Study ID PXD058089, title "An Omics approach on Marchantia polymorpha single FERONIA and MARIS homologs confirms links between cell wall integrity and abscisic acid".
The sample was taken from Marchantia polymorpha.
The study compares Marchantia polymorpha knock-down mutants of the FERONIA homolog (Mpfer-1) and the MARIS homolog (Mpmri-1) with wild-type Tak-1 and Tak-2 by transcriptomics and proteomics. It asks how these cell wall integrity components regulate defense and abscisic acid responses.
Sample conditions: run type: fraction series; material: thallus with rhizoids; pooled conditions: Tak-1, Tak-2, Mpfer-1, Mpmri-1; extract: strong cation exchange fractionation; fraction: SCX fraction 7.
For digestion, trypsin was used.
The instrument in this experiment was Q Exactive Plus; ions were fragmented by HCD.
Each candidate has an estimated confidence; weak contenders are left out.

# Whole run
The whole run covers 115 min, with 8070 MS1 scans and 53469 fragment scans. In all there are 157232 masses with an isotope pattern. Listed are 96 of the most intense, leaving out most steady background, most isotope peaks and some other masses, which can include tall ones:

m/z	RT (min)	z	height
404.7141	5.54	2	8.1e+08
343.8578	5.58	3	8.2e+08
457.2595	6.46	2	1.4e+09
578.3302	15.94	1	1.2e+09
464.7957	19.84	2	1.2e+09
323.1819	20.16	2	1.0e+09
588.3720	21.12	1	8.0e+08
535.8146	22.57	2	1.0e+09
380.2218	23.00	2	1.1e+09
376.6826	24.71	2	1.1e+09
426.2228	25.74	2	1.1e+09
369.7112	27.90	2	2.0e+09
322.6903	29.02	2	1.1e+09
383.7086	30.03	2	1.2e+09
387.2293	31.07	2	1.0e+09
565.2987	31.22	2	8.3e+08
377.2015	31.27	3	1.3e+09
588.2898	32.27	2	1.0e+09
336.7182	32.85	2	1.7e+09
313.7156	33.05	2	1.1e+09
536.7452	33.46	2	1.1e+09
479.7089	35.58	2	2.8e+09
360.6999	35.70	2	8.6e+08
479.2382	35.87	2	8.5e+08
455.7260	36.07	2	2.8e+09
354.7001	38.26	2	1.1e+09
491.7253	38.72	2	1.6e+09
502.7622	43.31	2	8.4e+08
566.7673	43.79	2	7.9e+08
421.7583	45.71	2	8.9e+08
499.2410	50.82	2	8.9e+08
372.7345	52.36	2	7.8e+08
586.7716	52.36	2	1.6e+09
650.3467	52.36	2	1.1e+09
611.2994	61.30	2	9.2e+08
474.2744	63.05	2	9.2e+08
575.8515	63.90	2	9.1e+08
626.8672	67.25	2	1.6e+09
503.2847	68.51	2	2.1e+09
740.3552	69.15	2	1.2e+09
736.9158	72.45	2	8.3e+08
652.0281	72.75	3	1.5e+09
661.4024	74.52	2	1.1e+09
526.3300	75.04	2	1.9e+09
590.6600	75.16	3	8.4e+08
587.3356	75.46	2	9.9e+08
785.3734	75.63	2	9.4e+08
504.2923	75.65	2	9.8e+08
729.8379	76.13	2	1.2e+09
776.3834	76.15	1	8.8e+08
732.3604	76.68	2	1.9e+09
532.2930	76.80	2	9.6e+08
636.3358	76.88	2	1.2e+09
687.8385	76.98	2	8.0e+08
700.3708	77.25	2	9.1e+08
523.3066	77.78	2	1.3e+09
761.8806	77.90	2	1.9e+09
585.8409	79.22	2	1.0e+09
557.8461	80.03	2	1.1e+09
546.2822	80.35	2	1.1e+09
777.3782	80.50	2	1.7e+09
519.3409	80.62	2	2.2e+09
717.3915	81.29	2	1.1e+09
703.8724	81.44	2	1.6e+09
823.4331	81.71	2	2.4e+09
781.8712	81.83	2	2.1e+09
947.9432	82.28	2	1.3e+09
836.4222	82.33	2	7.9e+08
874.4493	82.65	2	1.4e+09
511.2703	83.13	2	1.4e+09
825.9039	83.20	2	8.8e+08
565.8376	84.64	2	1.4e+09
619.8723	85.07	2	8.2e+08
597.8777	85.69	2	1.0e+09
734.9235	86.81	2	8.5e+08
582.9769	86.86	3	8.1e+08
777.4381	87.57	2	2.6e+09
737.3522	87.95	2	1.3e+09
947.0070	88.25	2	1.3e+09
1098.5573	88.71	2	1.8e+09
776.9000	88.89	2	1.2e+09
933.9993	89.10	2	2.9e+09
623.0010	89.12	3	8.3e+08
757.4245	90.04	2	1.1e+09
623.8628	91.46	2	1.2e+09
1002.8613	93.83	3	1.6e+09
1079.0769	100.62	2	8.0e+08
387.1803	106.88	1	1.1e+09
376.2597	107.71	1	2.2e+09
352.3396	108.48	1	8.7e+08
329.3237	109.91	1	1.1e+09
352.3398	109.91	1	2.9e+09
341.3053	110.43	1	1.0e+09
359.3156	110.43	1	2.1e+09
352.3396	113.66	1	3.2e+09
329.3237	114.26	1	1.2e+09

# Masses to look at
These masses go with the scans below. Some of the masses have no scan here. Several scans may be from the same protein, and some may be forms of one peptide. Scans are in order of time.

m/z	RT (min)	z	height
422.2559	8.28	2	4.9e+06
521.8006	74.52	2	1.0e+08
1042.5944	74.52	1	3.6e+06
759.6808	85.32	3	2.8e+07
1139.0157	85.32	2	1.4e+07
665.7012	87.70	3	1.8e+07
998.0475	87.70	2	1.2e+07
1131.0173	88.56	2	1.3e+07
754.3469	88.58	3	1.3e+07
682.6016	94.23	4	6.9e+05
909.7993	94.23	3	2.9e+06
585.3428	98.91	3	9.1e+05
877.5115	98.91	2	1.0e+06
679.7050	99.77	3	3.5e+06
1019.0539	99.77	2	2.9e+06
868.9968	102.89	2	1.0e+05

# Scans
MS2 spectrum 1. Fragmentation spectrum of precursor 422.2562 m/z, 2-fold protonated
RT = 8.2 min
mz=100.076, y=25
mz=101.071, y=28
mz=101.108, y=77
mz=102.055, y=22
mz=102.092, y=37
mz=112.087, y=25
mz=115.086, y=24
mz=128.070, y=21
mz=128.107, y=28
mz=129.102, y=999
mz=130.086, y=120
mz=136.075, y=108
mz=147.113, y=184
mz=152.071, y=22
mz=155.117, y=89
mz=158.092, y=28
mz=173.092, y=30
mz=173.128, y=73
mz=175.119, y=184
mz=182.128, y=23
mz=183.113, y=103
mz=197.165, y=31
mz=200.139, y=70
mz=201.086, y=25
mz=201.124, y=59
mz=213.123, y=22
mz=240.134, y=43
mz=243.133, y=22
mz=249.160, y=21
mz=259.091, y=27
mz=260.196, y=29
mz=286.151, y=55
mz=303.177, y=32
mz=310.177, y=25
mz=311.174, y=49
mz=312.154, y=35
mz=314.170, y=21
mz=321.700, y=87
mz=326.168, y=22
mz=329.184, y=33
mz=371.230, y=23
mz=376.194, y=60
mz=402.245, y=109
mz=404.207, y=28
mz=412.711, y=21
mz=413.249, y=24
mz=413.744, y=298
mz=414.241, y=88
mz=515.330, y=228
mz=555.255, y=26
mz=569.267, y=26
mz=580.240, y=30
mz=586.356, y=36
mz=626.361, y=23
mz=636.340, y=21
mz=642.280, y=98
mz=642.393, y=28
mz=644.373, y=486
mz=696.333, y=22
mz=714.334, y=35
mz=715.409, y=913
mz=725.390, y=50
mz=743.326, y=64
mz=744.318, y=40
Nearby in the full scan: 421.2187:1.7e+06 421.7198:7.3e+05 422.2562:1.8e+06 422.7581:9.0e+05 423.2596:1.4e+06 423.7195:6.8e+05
ID: KAELVQR - 99%
From: Importin N-terminal domain-containing protein (AXG93_369s1380, A0A176VSM4)
Explained peaks: 175.119 = y1; 303.177 = y2; 402.245 = y3; 515.330 = y4; 644.373 = y5; 715.409 = y6; 200.139 = b2; 329.184 = b3; 158.092 = y1-NH3; 286.151 = y2-NH3; 626.361 = y5-H2O; 182.128 = b2-H2O; 183.113 = b2-NH3; 311.174 = b3-H2O; 312.154 = b3-NH3; 213.123 = b4-NH3(2+); 101.108 = a1; 413.249 = precursor-H2O(2+); 413.744 = precursor-NH3(2+); 173.092 = internal-AE-CO; 201.086 = internal-AE; 243.133 = internal-EL; 314.170 = internal-AEL; 101.071 = Imm-Q; 102.055 = Imm-E; 112.087 = Imm-R-NH3

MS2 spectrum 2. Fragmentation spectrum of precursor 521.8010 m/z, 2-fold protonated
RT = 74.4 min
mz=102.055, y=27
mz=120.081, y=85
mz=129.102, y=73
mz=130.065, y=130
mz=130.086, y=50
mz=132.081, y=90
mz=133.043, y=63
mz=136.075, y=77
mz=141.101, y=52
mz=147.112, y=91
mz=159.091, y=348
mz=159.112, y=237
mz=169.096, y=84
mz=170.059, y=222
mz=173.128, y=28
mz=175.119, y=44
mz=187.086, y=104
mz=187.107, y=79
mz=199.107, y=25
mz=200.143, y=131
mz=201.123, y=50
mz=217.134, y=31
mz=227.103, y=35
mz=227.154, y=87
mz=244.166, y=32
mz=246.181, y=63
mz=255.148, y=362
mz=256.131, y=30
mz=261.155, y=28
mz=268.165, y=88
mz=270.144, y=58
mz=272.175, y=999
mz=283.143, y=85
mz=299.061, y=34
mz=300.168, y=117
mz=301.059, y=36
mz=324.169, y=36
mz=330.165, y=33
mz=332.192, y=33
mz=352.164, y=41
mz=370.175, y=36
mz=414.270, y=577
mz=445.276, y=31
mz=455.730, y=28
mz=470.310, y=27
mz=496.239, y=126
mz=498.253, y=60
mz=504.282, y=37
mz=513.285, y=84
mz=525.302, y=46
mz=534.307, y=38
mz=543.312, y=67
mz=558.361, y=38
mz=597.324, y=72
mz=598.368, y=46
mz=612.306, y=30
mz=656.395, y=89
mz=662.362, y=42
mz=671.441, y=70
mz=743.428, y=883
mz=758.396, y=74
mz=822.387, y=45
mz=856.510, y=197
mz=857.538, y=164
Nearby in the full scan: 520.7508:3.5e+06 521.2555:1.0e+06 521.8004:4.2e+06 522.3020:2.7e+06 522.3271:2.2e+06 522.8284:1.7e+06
ID: WISLEPAVK - 99%
From: Importin N-terminal domain-containing protein (AXG93_369s1380, A0A176VSM4)
Explained peaks: 147.112 = y1; 246.181 = y2; 414.270 = y4; 543.312 = y5; 656.395 = y6; 743.428 = y7; 856.510 = y8; 300.168 = b2; 129.102 = y1-H2O; 130.086 = y1-NH3; 525.302 = y5-H2O; 272.175 = a2; 513.285 = precursor-NH3(2+); 141.101 = internal-PA-CO; 169.096 = internal-PA; 173.128 = internal-IS-CO; 199.107 = internal-EP-CO; 201.123 = internal-IS; 227.103 = internal-EP; 268.165 = internal-PAV; 330.165 = internal-SLE; 102.055 = Imm-E; 159.091 = Imm-W

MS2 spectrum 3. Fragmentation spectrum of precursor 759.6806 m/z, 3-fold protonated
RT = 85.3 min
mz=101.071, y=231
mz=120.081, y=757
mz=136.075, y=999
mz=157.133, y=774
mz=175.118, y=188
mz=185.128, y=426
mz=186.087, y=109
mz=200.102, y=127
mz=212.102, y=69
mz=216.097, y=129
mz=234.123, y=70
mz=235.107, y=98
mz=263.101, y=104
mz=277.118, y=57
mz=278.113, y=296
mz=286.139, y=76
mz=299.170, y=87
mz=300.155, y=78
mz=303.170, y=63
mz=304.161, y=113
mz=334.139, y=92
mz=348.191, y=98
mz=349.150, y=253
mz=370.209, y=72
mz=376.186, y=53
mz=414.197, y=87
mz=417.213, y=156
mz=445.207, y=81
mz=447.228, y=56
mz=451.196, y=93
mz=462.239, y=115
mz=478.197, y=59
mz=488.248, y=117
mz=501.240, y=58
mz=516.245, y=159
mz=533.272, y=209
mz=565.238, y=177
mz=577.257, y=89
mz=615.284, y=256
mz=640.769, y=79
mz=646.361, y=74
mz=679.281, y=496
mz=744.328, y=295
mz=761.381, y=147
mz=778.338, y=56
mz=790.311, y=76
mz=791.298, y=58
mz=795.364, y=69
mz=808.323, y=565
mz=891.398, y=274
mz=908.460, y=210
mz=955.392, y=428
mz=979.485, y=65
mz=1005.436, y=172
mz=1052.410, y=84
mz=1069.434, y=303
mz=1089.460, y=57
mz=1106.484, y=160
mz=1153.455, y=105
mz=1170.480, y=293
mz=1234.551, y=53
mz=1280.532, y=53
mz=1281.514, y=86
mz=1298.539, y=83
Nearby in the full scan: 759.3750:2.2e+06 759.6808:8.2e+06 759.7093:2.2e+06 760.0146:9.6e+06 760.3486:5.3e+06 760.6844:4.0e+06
ID: ALYNALDFAQTNFENNM(+15.99)ER - 99%
From: Importin N-terminal domain-containing protein (AXG93_369s1380, A0A176VSM4)
Explained peaks: 175.118 = y1; 304.161 = y2; 451.196 = y3; 565.238 = y4; 679.281 = y5; 808.323 = y6; 955.392 = y7; 478.197 = y7(2+); 1069.434 = y8; 1170.480 = y9; 1298.539 = y10; 185.128 = b2; 348.191 = b3; 533.272 = b5; 646.361 = b6; 761.381 = b7; 979.485 = b9; 501.240 = y4-CH4SO; 615.284 = y5-CH4SO; 744.328 = y6-CH4SO; 790.311 = y6-H2O; 791.298 = y6-NH3; 891.398 = y7-CH4SO; 1005.436 = y8-CH4SO; 1052.410 = y8-NH3; 1106.484 = y9-CH4SO; 1153.455 = y9-NH3; 1280.532 = y10-H2O; 1281.514 = y10-NH3; 640.769 = y10-H2O(2+); 445.207 = b4-NH3; 516.245 = b5-NH3; 157.133 = a2; 186.087 = internal-NA; 200.102 = internal-AQ; 216.097 = internal-TN; 235.107 = internal-DF-CO; 263.101 = internal-DF; 277.118 = internal-FE; 278.113 = internal-YN; 299.170 = internal-NAL; 300.155 = internal-ALD; 334.139 = internal-DFA; 349.150 = internal-YNA; 376.186 = internal-LDF; 414.197 = internal-NALD; 101.071 = Imm-Q; 120.081 = Imm-F; 136.075 = Imm-Y

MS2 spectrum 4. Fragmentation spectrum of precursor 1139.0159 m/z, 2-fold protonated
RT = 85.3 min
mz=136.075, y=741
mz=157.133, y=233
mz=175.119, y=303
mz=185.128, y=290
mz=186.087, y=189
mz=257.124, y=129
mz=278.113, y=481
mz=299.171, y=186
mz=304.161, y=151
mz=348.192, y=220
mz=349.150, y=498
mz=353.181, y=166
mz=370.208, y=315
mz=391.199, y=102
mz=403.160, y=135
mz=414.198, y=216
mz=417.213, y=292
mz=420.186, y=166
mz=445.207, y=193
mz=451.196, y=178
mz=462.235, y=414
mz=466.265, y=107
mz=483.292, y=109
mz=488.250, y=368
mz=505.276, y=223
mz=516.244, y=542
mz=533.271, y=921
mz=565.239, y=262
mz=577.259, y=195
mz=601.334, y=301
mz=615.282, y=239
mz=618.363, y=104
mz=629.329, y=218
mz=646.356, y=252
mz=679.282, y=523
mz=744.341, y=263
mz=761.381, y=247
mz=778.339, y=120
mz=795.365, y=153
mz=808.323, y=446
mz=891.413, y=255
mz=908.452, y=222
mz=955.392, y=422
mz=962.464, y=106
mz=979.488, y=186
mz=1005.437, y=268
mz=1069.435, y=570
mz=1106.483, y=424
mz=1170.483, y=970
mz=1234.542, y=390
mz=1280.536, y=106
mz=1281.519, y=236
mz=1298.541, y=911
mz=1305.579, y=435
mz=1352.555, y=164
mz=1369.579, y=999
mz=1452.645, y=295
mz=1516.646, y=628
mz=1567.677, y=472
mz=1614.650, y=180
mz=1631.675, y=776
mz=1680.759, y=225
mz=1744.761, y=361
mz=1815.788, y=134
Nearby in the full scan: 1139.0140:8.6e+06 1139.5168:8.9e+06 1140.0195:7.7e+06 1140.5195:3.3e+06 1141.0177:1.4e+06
The same neutral mass as scan 3, in a different charge state and at about the same time. The peaks in common include scan 3's y3, y4, y5, y6, y7, y8, y9 and y10.
ID: ALYNALDFAQTNFENNM(+15.99)ER - 99%
From: Importin N-terminal domain-containing protein (AXG93_369s1380, A0A176VSM4)
Explained peaks: 175.119 = y1; 304.161 = y2; 451.196 = y3; 565.239 = y4; 679.282 = y5; 808.323 = y6; 955.392 = y7; 1069.435 = y8; 1170.483 = y9; 1298.541 = y10; 1369.579 = y11; 1516.646 = y12; 1631.675 = y13; 1744.761 = y14; 1815.788 = y15; 185.128 = b2; 348.192 = b3; 462.235 = b4; 533.271 = b5; 646.356 = b6; 761.381 = b7; 908.452 = b8; 979.488 = b9; 615.282 = y5-CH4SO; 1005.437 = y8-CH4SO; 1106.483 = y9-CH4SO; 1234.542 = y10-CH4SO; 1280.536 = y10-H2O; 1281.519 = y10-NH3; 1305.579 = y11-CH4SO; 1352.555 = y11-NH3; 1452.645 = y12-CH4SO; 1567.677 = y13-CH4SO; 1614.650 = y13-NH3; 1680.759 = y14-CH4SO; 445.207 = b4-NH3; 516.244 = b5-NH3; 629.329 = b6-NH3; 962.464 = b9-NH3; 157.133 = a2; 505.276 = a5; 618.363 = a6; 186.087 = internal-NA; 278.113 = internal-YN; 299.171 = internal-NAL; 349.150 = internal-YNA; 391.199 = internal-LYN; 414.198 = internal-NALD; 136.075 = Imm-Y

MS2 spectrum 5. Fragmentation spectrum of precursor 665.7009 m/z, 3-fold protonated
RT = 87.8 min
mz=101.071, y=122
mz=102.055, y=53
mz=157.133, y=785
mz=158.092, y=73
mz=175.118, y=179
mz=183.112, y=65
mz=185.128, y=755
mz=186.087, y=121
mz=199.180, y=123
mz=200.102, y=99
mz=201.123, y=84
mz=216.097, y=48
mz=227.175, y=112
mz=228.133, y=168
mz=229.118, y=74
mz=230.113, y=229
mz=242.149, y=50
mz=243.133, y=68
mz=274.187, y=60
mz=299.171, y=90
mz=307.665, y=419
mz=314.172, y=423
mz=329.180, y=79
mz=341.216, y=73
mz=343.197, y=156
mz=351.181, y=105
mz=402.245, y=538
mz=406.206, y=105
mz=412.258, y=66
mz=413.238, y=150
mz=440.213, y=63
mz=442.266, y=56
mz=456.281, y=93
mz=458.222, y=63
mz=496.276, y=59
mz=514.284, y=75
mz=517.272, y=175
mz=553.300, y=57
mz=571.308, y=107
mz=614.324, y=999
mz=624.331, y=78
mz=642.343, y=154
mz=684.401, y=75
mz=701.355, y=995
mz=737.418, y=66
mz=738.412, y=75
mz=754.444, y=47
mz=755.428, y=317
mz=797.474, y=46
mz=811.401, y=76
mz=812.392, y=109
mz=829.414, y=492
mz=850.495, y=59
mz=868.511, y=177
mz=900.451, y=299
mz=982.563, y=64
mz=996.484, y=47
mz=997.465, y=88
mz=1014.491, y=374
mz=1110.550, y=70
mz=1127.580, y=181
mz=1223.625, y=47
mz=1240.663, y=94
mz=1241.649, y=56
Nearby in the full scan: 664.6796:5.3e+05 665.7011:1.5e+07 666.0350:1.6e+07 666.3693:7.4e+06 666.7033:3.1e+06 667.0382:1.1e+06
ID: ALEVTQILLNAQSPDGAVR - 99%
From: Importin N-terminal domain-containing protein (AXG93_369s1380, A0A176VSM4)
Explained peaks: 175.118 = y1; 274.187 = y2; 402.245 = y4; 517.272 = y5; 614.324 = y6; 307.665 = y6(2+); 701.355 = y7; 351.181 = y7(2+); 829.414 = y8; 900.451 = y9; 1014.491 = y10; 1127.580 = y11; 1240.663 = y12; 185.128 = b2; 314.172 = b3; 413.238 = b4; 514.284 = b5; 642.343 = b6; 755.428 = b7; 868.511 = b8; 158.092 = y1-NH3; 811.401 = y8-H2O; 812.392 = y8-NH3; 406.206 = y8-H2O(2+); 996.484 = y10-H2O; 997.465 = y10-NH3; 1110.550 = y11-NH3; 1223.625 = y12-NH3; 496.276 = b5-H2O; 624.331 = b6-H2O; 737.418 = b7-H2O; 850.495 = b8-H2O; 157.133 = a2; 183.112 = internal-VT-H2O; 186.087 = internal-NA; 199.180 = internal-IL-CO; 200.102 = internal-AQ; 201.123 = internal-VT; 216.097 = internal-QS; 227.175 = internal-IL; 228.133 = internal-LN; 229.118 = internal-EV; 230.113 = internal-TQ; 242.149 = internal-QI; 243.133 = internal-LE; 299.171 = internal-LNA; 329.180 = internal-VTQ; 341.216 = internal-LLN; 343.197 = internal-TQI; 440.213 = internal-PDGAV; 442.266 = internal-VTQI; 456.281 = internal-TQIL; 458.222 = internal-EVTQ; 101.071 = Imm-Q; 102.055 = Imm-E

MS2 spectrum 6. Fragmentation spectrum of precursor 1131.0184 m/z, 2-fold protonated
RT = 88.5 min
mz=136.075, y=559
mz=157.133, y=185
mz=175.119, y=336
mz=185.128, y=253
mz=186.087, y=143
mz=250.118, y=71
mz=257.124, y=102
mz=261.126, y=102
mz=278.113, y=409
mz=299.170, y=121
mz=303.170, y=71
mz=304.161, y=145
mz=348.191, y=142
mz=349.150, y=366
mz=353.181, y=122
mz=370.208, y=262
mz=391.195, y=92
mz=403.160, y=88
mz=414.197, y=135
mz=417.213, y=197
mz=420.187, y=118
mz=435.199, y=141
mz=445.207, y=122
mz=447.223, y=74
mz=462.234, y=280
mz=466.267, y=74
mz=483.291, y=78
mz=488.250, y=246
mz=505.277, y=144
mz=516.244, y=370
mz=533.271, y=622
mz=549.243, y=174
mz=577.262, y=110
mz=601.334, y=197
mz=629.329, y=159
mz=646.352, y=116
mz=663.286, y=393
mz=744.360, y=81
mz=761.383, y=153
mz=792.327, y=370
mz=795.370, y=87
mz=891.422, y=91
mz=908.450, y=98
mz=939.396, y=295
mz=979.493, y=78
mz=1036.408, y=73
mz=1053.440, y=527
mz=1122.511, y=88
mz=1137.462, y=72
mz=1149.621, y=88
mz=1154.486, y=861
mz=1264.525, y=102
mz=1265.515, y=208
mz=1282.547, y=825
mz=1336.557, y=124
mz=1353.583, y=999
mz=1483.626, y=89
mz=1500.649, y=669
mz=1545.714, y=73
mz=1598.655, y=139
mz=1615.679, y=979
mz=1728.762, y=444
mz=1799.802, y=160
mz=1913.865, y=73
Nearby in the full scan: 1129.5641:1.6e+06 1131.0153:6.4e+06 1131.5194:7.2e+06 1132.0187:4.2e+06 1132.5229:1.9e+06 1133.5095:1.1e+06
Compared with scan 4, the neutral mass is about 16.00 Da lighter. Shared peaks include that scan's b4, b5, b6, b7, b8, b9, y1 and y2. Moved by the same mass: scan 4's y3 to 435.199, y4 to 549.243, y5 to 663.286, y6 to 792.327, y7 to 939.396.
ID: ALYNALDFAQTNFENNMER - 99%
From: Importin N-terminal domain-containing protein (AXG93_369s1380, A0A176VSM4)
Explained peaks: 175.119 = y1; 304.161 = y2; 435.199 = y3; 549.243 = y4; 663.286 = y5; 792.327 = y6; 939.396 = y7; 1053.440 = y8; 1154.486 = y9; 1282.547 = y10; 1353.583 = y11; 1500.649 = y12; 1615.679 = y13; 1728.762 = y14; 1799.802 = y15; 185.128 = b2; 348.191 = b3; 462.234 = b4; 533.271 = b5; 646.352 = b6; 761.383 = b7; 908.450 = b8; 979.493 = b9; 1036.408 = y8-NH3; 1137.462 = y9-NH3; 1264.525 = y10-H2O; 1265.515 = y10-NH3; 1336.557 = y11-NH3; 1483.626 = y12-NH3; 1598.655 = y13-NH3; 445.207 = b4-NH3; 516.244 = b5-NH3; 629.329 = b6-NH3; 744.360 = b7-NH3; 891.422 = b8-NH3; 157.133 = a2; 505.277 = a5; 1122.511 = precursor-NH3(2+); 186.087 = internal-NA; 250.118 = internal-YN-CO; 278.113 = internal-YN; 299.170 = internal-NAL; 349.150 = internal-YNA; 391.195 = internal-LYN; 414.197 = internal-NALD; 447.223 = internal-ALDF; 136.075 = Imm-Y

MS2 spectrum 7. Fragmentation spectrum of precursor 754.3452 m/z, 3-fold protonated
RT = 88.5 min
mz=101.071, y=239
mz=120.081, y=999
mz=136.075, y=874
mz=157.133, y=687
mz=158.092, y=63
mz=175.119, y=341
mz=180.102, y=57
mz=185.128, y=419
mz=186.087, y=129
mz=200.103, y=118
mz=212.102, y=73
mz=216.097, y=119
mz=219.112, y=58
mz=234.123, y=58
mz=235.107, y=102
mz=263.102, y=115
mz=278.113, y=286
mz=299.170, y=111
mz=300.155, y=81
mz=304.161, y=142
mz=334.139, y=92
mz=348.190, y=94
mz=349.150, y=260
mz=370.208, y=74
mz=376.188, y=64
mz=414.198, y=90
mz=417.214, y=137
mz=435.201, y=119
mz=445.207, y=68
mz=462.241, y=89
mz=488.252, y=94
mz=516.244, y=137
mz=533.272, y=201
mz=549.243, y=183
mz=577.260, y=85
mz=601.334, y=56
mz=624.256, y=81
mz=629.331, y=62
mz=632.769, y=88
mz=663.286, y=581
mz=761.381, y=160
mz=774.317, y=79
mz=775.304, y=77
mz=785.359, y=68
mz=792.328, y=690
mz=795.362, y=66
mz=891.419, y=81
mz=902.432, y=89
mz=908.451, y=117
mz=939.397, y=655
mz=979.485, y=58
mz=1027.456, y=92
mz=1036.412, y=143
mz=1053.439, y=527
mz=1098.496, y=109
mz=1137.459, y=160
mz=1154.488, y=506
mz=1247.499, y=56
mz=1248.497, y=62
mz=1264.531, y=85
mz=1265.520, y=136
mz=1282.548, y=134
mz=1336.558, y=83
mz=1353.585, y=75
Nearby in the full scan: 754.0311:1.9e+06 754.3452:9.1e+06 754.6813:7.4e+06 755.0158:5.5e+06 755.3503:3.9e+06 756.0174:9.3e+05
Same neutral mass as scan 6, at another charge and at about the same time. Shared peaks include that scan's y4, y5, y6, y7, y8, y9, y10 and y11.
ID: ALYNALDFAQTNFENNMER - 99%
From: Importin N-terminal domain-containing protein (AXG93_369s1380, A0A176VSM4)
Explained peaks: 175.119 = y1; 304.161 = y2; 435.201 = y3; 549.243 = y4; 663.286 = y5; 792.328 = y6; 939.397 = y7; 1053.439 = y8; 1154.488 = y9; 1282.548 = y10; 1353.585 = y11; 185.128 = b2; 348.190 = b3; 533.272 = b5; 761.381 = b7; 908.451 = b8; 979.485 = b9; 158.092 = y1-NH3; 774.317 = y6-H2O; 775.304 = y6-NH3; 1036.412 = y8-NH3; 1137.459 = y9-NH3; 1264.531 = y10-H2O; 1265.520 = y10-NH3; 632.769 = y10-H2O(2+); 1336.558 = y11-NH3; 445.207 = b4-NH3; 516.244 = b5-NH3; 629.331 = b6-NH3; 891.419 = b8-NH3; 157.133 = a2; 186.087 = internal-NA; 200.103 = internal-AQ; 216.097 = internal-TN; 219.112 = internal-FA; 235.107 = internal-DF-CO; 263.102 = internal-DF; 278.113 = internal-YN; 299.170 = internal-NAL; 300.155 = internal-ALD; 334.139 = internal-DFA; 349.150 = internal-YNA; 376.188 = internal-LDF; 414.198 = internal-NALD; 101.071 = Imm-Q; 120.081 = Imm-F; 136.075 = Imm-Y

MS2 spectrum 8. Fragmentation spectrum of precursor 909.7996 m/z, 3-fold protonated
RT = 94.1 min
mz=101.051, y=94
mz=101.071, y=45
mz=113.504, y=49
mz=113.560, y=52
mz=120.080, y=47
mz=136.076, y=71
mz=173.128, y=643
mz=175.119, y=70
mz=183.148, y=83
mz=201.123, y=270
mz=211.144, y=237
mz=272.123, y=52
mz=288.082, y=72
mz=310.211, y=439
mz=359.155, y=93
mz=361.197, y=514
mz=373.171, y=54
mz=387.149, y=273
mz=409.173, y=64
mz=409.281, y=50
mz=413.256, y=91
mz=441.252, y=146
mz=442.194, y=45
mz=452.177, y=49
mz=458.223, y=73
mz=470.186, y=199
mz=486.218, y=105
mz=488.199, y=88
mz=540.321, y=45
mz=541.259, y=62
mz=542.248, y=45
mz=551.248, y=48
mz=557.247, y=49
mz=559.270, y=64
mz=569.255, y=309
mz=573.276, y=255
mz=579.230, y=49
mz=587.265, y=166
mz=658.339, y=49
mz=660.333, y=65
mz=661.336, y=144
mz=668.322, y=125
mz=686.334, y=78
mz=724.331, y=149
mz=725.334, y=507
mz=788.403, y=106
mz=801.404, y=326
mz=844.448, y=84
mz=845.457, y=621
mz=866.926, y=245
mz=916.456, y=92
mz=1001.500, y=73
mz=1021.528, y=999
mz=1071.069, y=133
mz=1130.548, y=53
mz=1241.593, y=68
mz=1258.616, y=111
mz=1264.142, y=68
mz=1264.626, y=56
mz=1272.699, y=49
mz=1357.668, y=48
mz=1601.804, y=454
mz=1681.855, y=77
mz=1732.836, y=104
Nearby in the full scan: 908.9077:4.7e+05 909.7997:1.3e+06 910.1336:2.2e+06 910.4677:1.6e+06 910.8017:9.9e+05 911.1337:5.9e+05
ID: TVGDDVVPLVMPFVQENVSKPDWR - 99%
From: Importin N-terminal domain-containing protein (AXG93_369s1380, A0A176VSM4)
Explained peaks: 175.119 = y1; 361.197 = y2; 573.276 = y4; 788.403 = y6; 1130.548 = y9; 1258.616 = y10; 1357.668 = y11; 1601.804 = y13; 801.404 = y13(2+); 1732.836 = y14; 866.926 = y14(2+); 916.456 = y15(2+); 1021.528 = y17(2+); 1071.069 = y18(2+); 1264.142 = y22(2+); 201.123 = b2; 373.171 = b4; 488.199 = b5; 587.265 = b6; 686.334 = b7; 1241.593 = y10-NH3; 470.186 = b5-H2O; 569.255 = b6-H2O; 668.322 = b7-H2O; 173.128 = a2; 559.270 = a6; 658.339 = a7; 183.148 = internal-PL-CO; 211.144 = internal-PL; 272.123 = internal-VGD; 288.082 = internal-GDD; 310.211 = internal-VPL; 387.149 = internal-VGDD; 409.281 = internal-VVPL; 441.252 = internal-PLVM; 101.071 = Imm-Q; 120.080 = Imm-F

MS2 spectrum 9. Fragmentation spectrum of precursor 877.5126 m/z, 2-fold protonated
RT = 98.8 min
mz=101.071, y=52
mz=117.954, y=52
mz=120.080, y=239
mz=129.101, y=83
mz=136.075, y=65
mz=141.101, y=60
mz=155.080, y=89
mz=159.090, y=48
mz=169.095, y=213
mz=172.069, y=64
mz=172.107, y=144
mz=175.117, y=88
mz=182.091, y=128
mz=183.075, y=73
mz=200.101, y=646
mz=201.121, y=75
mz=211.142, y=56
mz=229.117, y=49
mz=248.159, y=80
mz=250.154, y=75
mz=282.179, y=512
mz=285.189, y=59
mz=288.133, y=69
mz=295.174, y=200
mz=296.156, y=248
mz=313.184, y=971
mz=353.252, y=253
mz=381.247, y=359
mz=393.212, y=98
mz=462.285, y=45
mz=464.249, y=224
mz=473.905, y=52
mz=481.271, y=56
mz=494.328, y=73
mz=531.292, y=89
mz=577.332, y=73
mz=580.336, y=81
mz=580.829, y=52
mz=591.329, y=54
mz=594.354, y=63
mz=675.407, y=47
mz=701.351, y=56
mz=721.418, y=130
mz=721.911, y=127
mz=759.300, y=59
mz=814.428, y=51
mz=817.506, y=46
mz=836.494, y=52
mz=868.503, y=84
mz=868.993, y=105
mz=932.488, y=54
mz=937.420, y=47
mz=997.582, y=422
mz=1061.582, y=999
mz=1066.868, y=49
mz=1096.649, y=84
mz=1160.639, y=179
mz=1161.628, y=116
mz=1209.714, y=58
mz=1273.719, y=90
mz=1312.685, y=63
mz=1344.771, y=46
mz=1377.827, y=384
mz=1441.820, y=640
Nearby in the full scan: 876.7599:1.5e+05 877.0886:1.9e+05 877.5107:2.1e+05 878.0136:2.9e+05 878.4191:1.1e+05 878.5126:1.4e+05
ID: QALPALVPM(+15.99)LLETLTK - 99%
From: Importin N-terminal domain-containing protein (AXG93_369s1380, A0A176VSM4)
Explained peaks: 248.159 = y2; 462.285 = y4; 591.329 = y5; 817.506 = y7; 1061.582 = y9; 531.292 = y9(2+); 1160.639 = y10; 580.829 = y10(2+); 1273.719 = y11; 1344.771 = y12; 1441.820 = y13; 721.418 = y13(2+); 200.101 = b2; 313.184 = b3; 481.271 = b5; 594.354 = b6; 129.101 = y1-H2O; 997.582 = y9-CH4SO; 1096.649 = y10-CH4SO; 1377.827 = y13-CH4SO; 182.091 = b2-H2O; 183.075 = b2-NH3; 295.174 = b3-H2O; 296.156 = b3-NH3; 393.212 = b4-NH3; 464.249 = b5-NH3; 577.332 = b6-NH3; 675.407 = b7-H2O; 101.071 = a1; 172.107 = a2; 285.189 = a3; 868.503 = precursor-H2O(2+); 868.993 = precursor-NH3(2+); 141.101 = internal-PA-CO; 169.095 = internal-PA; 211.142 = internal-LP; 282.179 = internal-ALP; 381.247 = internal-PALV; 701.351 = internal-PM(+15.99)LLET

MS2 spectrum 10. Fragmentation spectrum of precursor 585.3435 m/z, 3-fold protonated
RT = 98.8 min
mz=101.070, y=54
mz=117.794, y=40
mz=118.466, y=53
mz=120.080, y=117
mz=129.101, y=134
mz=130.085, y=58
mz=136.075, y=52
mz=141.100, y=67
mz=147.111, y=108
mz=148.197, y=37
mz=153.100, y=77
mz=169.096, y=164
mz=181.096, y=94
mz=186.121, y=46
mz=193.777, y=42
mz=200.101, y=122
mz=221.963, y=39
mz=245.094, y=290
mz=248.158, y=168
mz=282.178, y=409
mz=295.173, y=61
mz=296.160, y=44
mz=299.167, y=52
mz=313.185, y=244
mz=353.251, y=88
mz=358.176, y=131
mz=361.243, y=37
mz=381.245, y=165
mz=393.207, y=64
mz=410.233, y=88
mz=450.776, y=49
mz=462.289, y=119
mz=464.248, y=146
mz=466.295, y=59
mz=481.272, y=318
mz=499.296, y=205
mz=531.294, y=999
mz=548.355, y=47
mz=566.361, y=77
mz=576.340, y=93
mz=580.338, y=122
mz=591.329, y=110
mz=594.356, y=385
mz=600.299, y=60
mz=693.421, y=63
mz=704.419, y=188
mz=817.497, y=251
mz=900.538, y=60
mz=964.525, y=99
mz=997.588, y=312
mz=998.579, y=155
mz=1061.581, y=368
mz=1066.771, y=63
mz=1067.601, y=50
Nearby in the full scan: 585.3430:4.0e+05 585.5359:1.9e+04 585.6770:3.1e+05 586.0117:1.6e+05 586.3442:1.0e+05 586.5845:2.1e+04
The same neutral mass as scan 9, in a different charge state and at about the same time. Recurring here: that scan's b5, b6, y2, y4, y5, y7, y9 and y9(2+).
ID: QALPALVPM(+15.99)LLETLTK - 99%
From: Importin N-terminal domain-containing protein (AXG93_369s1380, A0A176VSM4)
Explained peaks: 147.111 = y1; 248.158 = y2; 361.243 = y3; 462.289 = y4; 591.329 = y5; 704.419 = y6; 817.497 = y7; 964.525 = y8; 1061.581 = y9; 531.294 = y9(2+); 200.101 = b2; 313.185 = b3; 410.233 = b4; 481.272 = b5; 594.356 = b6; 693.421 = b7; 129.101 = y1-H2O; 130.085 = y1-NH3; 900.538 = y8-CH4SO; 997.588 = y9-CH4SO; 499.296 = y9-CH4SO(2+); 295.173 = b3-H2O; 296.160 = b3-NH3; 393.207 = b4-NH3; 464.248 = b5-NH3; 576.340 = b6-H2O; 101.070 = a1; 566.361 = a6; 141.100 = internal-PA-CO; 169.096 = internal-PA; 245.094 = internal-PM(+15.99); 282.178 = internal-ALP; 358.176 = internal-PM(+15.99)L; 381.245 = internal-PALV; 600.299 = internal-PM(+15.99)LLE

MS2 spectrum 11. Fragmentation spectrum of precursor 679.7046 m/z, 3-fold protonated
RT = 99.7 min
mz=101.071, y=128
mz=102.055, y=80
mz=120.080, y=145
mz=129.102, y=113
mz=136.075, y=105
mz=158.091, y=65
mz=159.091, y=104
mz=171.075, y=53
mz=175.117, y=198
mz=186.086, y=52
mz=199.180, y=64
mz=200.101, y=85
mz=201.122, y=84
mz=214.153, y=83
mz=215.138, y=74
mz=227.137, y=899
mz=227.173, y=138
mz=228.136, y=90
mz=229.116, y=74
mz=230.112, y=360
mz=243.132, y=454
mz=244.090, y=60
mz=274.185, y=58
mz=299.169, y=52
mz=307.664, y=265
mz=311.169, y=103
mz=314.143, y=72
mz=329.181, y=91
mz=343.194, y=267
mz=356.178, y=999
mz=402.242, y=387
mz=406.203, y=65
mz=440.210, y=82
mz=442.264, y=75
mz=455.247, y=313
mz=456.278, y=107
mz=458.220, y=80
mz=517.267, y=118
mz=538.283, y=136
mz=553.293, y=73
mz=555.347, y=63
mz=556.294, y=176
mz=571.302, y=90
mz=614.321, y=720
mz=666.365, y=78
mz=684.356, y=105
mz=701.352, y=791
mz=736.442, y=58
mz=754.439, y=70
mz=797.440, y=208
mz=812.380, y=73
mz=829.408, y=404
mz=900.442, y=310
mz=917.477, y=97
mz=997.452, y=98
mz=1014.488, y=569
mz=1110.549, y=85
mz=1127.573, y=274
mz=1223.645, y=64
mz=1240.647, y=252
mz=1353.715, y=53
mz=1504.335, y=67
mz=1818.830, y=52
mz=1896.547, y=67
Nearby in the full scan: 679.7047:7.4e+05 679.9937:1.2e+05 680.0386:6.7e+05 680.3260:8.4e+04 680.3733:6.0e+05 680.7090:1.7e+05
Against scan 5, this peptide measures about 42.01 Da heavier. Recurring here: that scan's y6, y6(2+), y7, y8, y9, y10, y11 and y12. Shifted by that mass: that scan's b2 to 227.137, b3 to 356.178, b4 to 455.247, b5 to 556.294, b6 to 684.356.
ID: (+42.01)-ALEVTQILLNAQSPDGAVR - 99%
From: Importin N-terminal domain-containing protein (AXG93_369s1380, A0A176VSM4)
Explained peaks: 175.117 = y1; 274.185 = y2; 402.242 = y4; 517.267 = y5; 614.321 = y6; 307.664 = y6(2+); 701.352 = y7; 829.408 = y8; 900.442 = y9; 1014.488 = y10; 1127.573 = y11; 1240.647 = y12; 227.137 = b2; 356.178 = b3; 455.247 = b4; 556.294 = b5; 684.356 = b6; 797.440 = b7; 158.091 = y1-NH3; 812.380 = y8-NH3; 406.203 = y8-H2O(2+); 997.452 = y10-NH3; 1110.549 = y11-NH3; 538.283 = b5-H2O; 186.086 = internal-NA; 199.180 = internal-IL-CO; 200.101 = internal-AQ; 201.122 = internal-VT; 215.138 = internal-LE-CO; 227.173 = internal-IL; 229.116 = internal-EV; 230.112 = internal-TQ; 243.132 = internal-LE; 244.090 = internal-DGA; 299.169 = internal-LNA; 311.169 = internal-VTQ-H2O; 314.143 = internal-NAQ; 329.181 = internal-VTQ; 343.194 = internal-TQI; 440.210 = internal-PDGAV; 442.264 = internal-VTQI; 456.278 = internal-TQIL; 458.220 = internal-EVTQ; 101.071 = Imm-Q; 102.055 = Imm-E

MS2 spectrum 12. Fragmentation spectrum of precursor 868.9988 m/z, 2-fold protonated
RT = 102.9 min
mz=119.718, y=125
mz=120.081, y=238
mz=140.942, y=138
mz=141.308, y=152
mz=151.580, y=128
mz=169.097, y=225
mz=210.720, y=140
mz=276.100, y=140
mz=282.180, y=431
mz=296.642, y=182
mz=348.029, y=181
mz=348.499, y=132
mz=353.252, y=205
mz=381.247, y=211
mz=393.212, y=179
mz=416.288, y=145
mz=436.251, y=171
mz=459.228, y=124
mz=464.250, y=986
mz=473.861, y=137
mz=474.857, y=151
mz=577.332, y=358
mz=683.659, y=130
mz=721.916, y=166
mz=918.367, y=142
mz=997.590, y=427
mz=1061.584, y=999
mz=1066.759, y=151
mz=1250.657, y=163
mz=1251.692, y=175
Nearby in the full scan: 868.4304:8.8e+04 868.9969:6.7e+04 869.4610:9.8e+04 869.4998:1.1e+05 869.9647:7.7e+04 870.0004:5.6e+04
Compared with scan 10, the neutral mass is about 17.03 Da lighter. The peaks in common include that scan's y9. Shifted by that mass: that scan's b4 to 393.212, b5 to 464.250, b6 to 577.332.
ID: (-17.03)-QALPALVPM(+15.99)LLETLTK - 90%
From: Importin N-terminal domain-containing protein (AXG93_369s1380, A0A176VSM4)
Explained peaks: 1061.584 = y9; 393.212 = b4; 464.250 = b5; 577.332 = b6; 997.590 = y9-CH4SO; 282.180 = internal-ALP; 381.247 = internal-PALV

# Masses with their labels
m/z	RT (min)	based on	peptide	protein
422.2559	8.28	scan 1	KAELVQR	Importin N-terminal domain-containing protein (A0A176VSM4)
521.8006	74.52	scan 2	WISLEPAVK	Importin N-terminal domain-containing protein (A0A176VSM4)
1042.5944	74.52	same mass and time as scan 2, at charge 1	WISLEPAVK	Importin N-terminal domain-containing protein (A0A176VSM4)
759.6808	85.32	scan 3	ALYNALDFAQTNFENNM(+15.99)ER	Importin N-terminal domain-containing protein (A0A176VSM4)
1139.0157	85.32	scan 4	ALYNALDFAQTNFENNM(+15.99)ER	Importin N-terminal domain-containing protein (A0A176VSM4)
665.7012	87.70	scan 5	ALEVTQILLNAQSPDGAVR	Importin N-terminal domain-containing protein (A0A176VSM4)
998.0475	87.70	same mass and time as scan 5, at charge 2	ALEVTQILLNAQSPDGAVR	Importin N-terminal domain-containing protein (A0A176VSM4)
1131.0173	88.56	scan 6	ALYNALDFAQTNFENNMER	Importin N-terminal domain-containing protein (A0A176VSM4)
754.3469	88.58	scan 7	ALYNALDFAQTNFENNMER	Importin N-terminal domain-containing protein (A0A176VSM4)
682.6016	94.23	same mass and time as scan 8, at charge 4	TVGDDVVPLVMPFVQENVSKPDWR	Importin N-terminal domain-containing protein (A0A176VSM4)
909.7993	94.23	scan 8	TVGDDVVPLVMPFVQENVSKPDWR	Importin N-terminal domain-containing protein (A0A176VSM4)
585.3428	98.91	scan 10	QALPALVPM(+15.99)LLETLTK	Importin N-terminal domain-containing protein (A0A176VSM4)
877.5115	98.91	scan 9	QALPALVPM(+15.99)LLETLTK	Importin N-terminal domain-containing protein (A0A176VSM4)
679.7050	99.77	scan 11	(+42.01)-ALEVTQILLNAQSPDGAVR	Importin N-terminal domain-containing protein (A0A176VSM4)
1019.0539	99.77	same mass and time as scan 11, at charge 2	(+42.01)-ALEVTQILLNAQSPDGAVR	Importin N-terminal domain-containing protein (A0A176VSM4)
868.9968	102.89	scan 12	(-17.03)-QALPALVPM(+15.99)LLETLTK	Importin N-terminal domain-containing protein (A0A176VSM4)

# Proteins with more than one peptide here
- Scans 1, 2, 3, 4, 5, 6, 7, 8, 9, 10, 11 and 12: 6 peptides of Importin N-terminal domain-containing protein (AXG93_369s1380, A0A176VSM4). These scans cover residues 2-20, 75-90, 203-221, 320-335 and 363-386 of its 874 residues.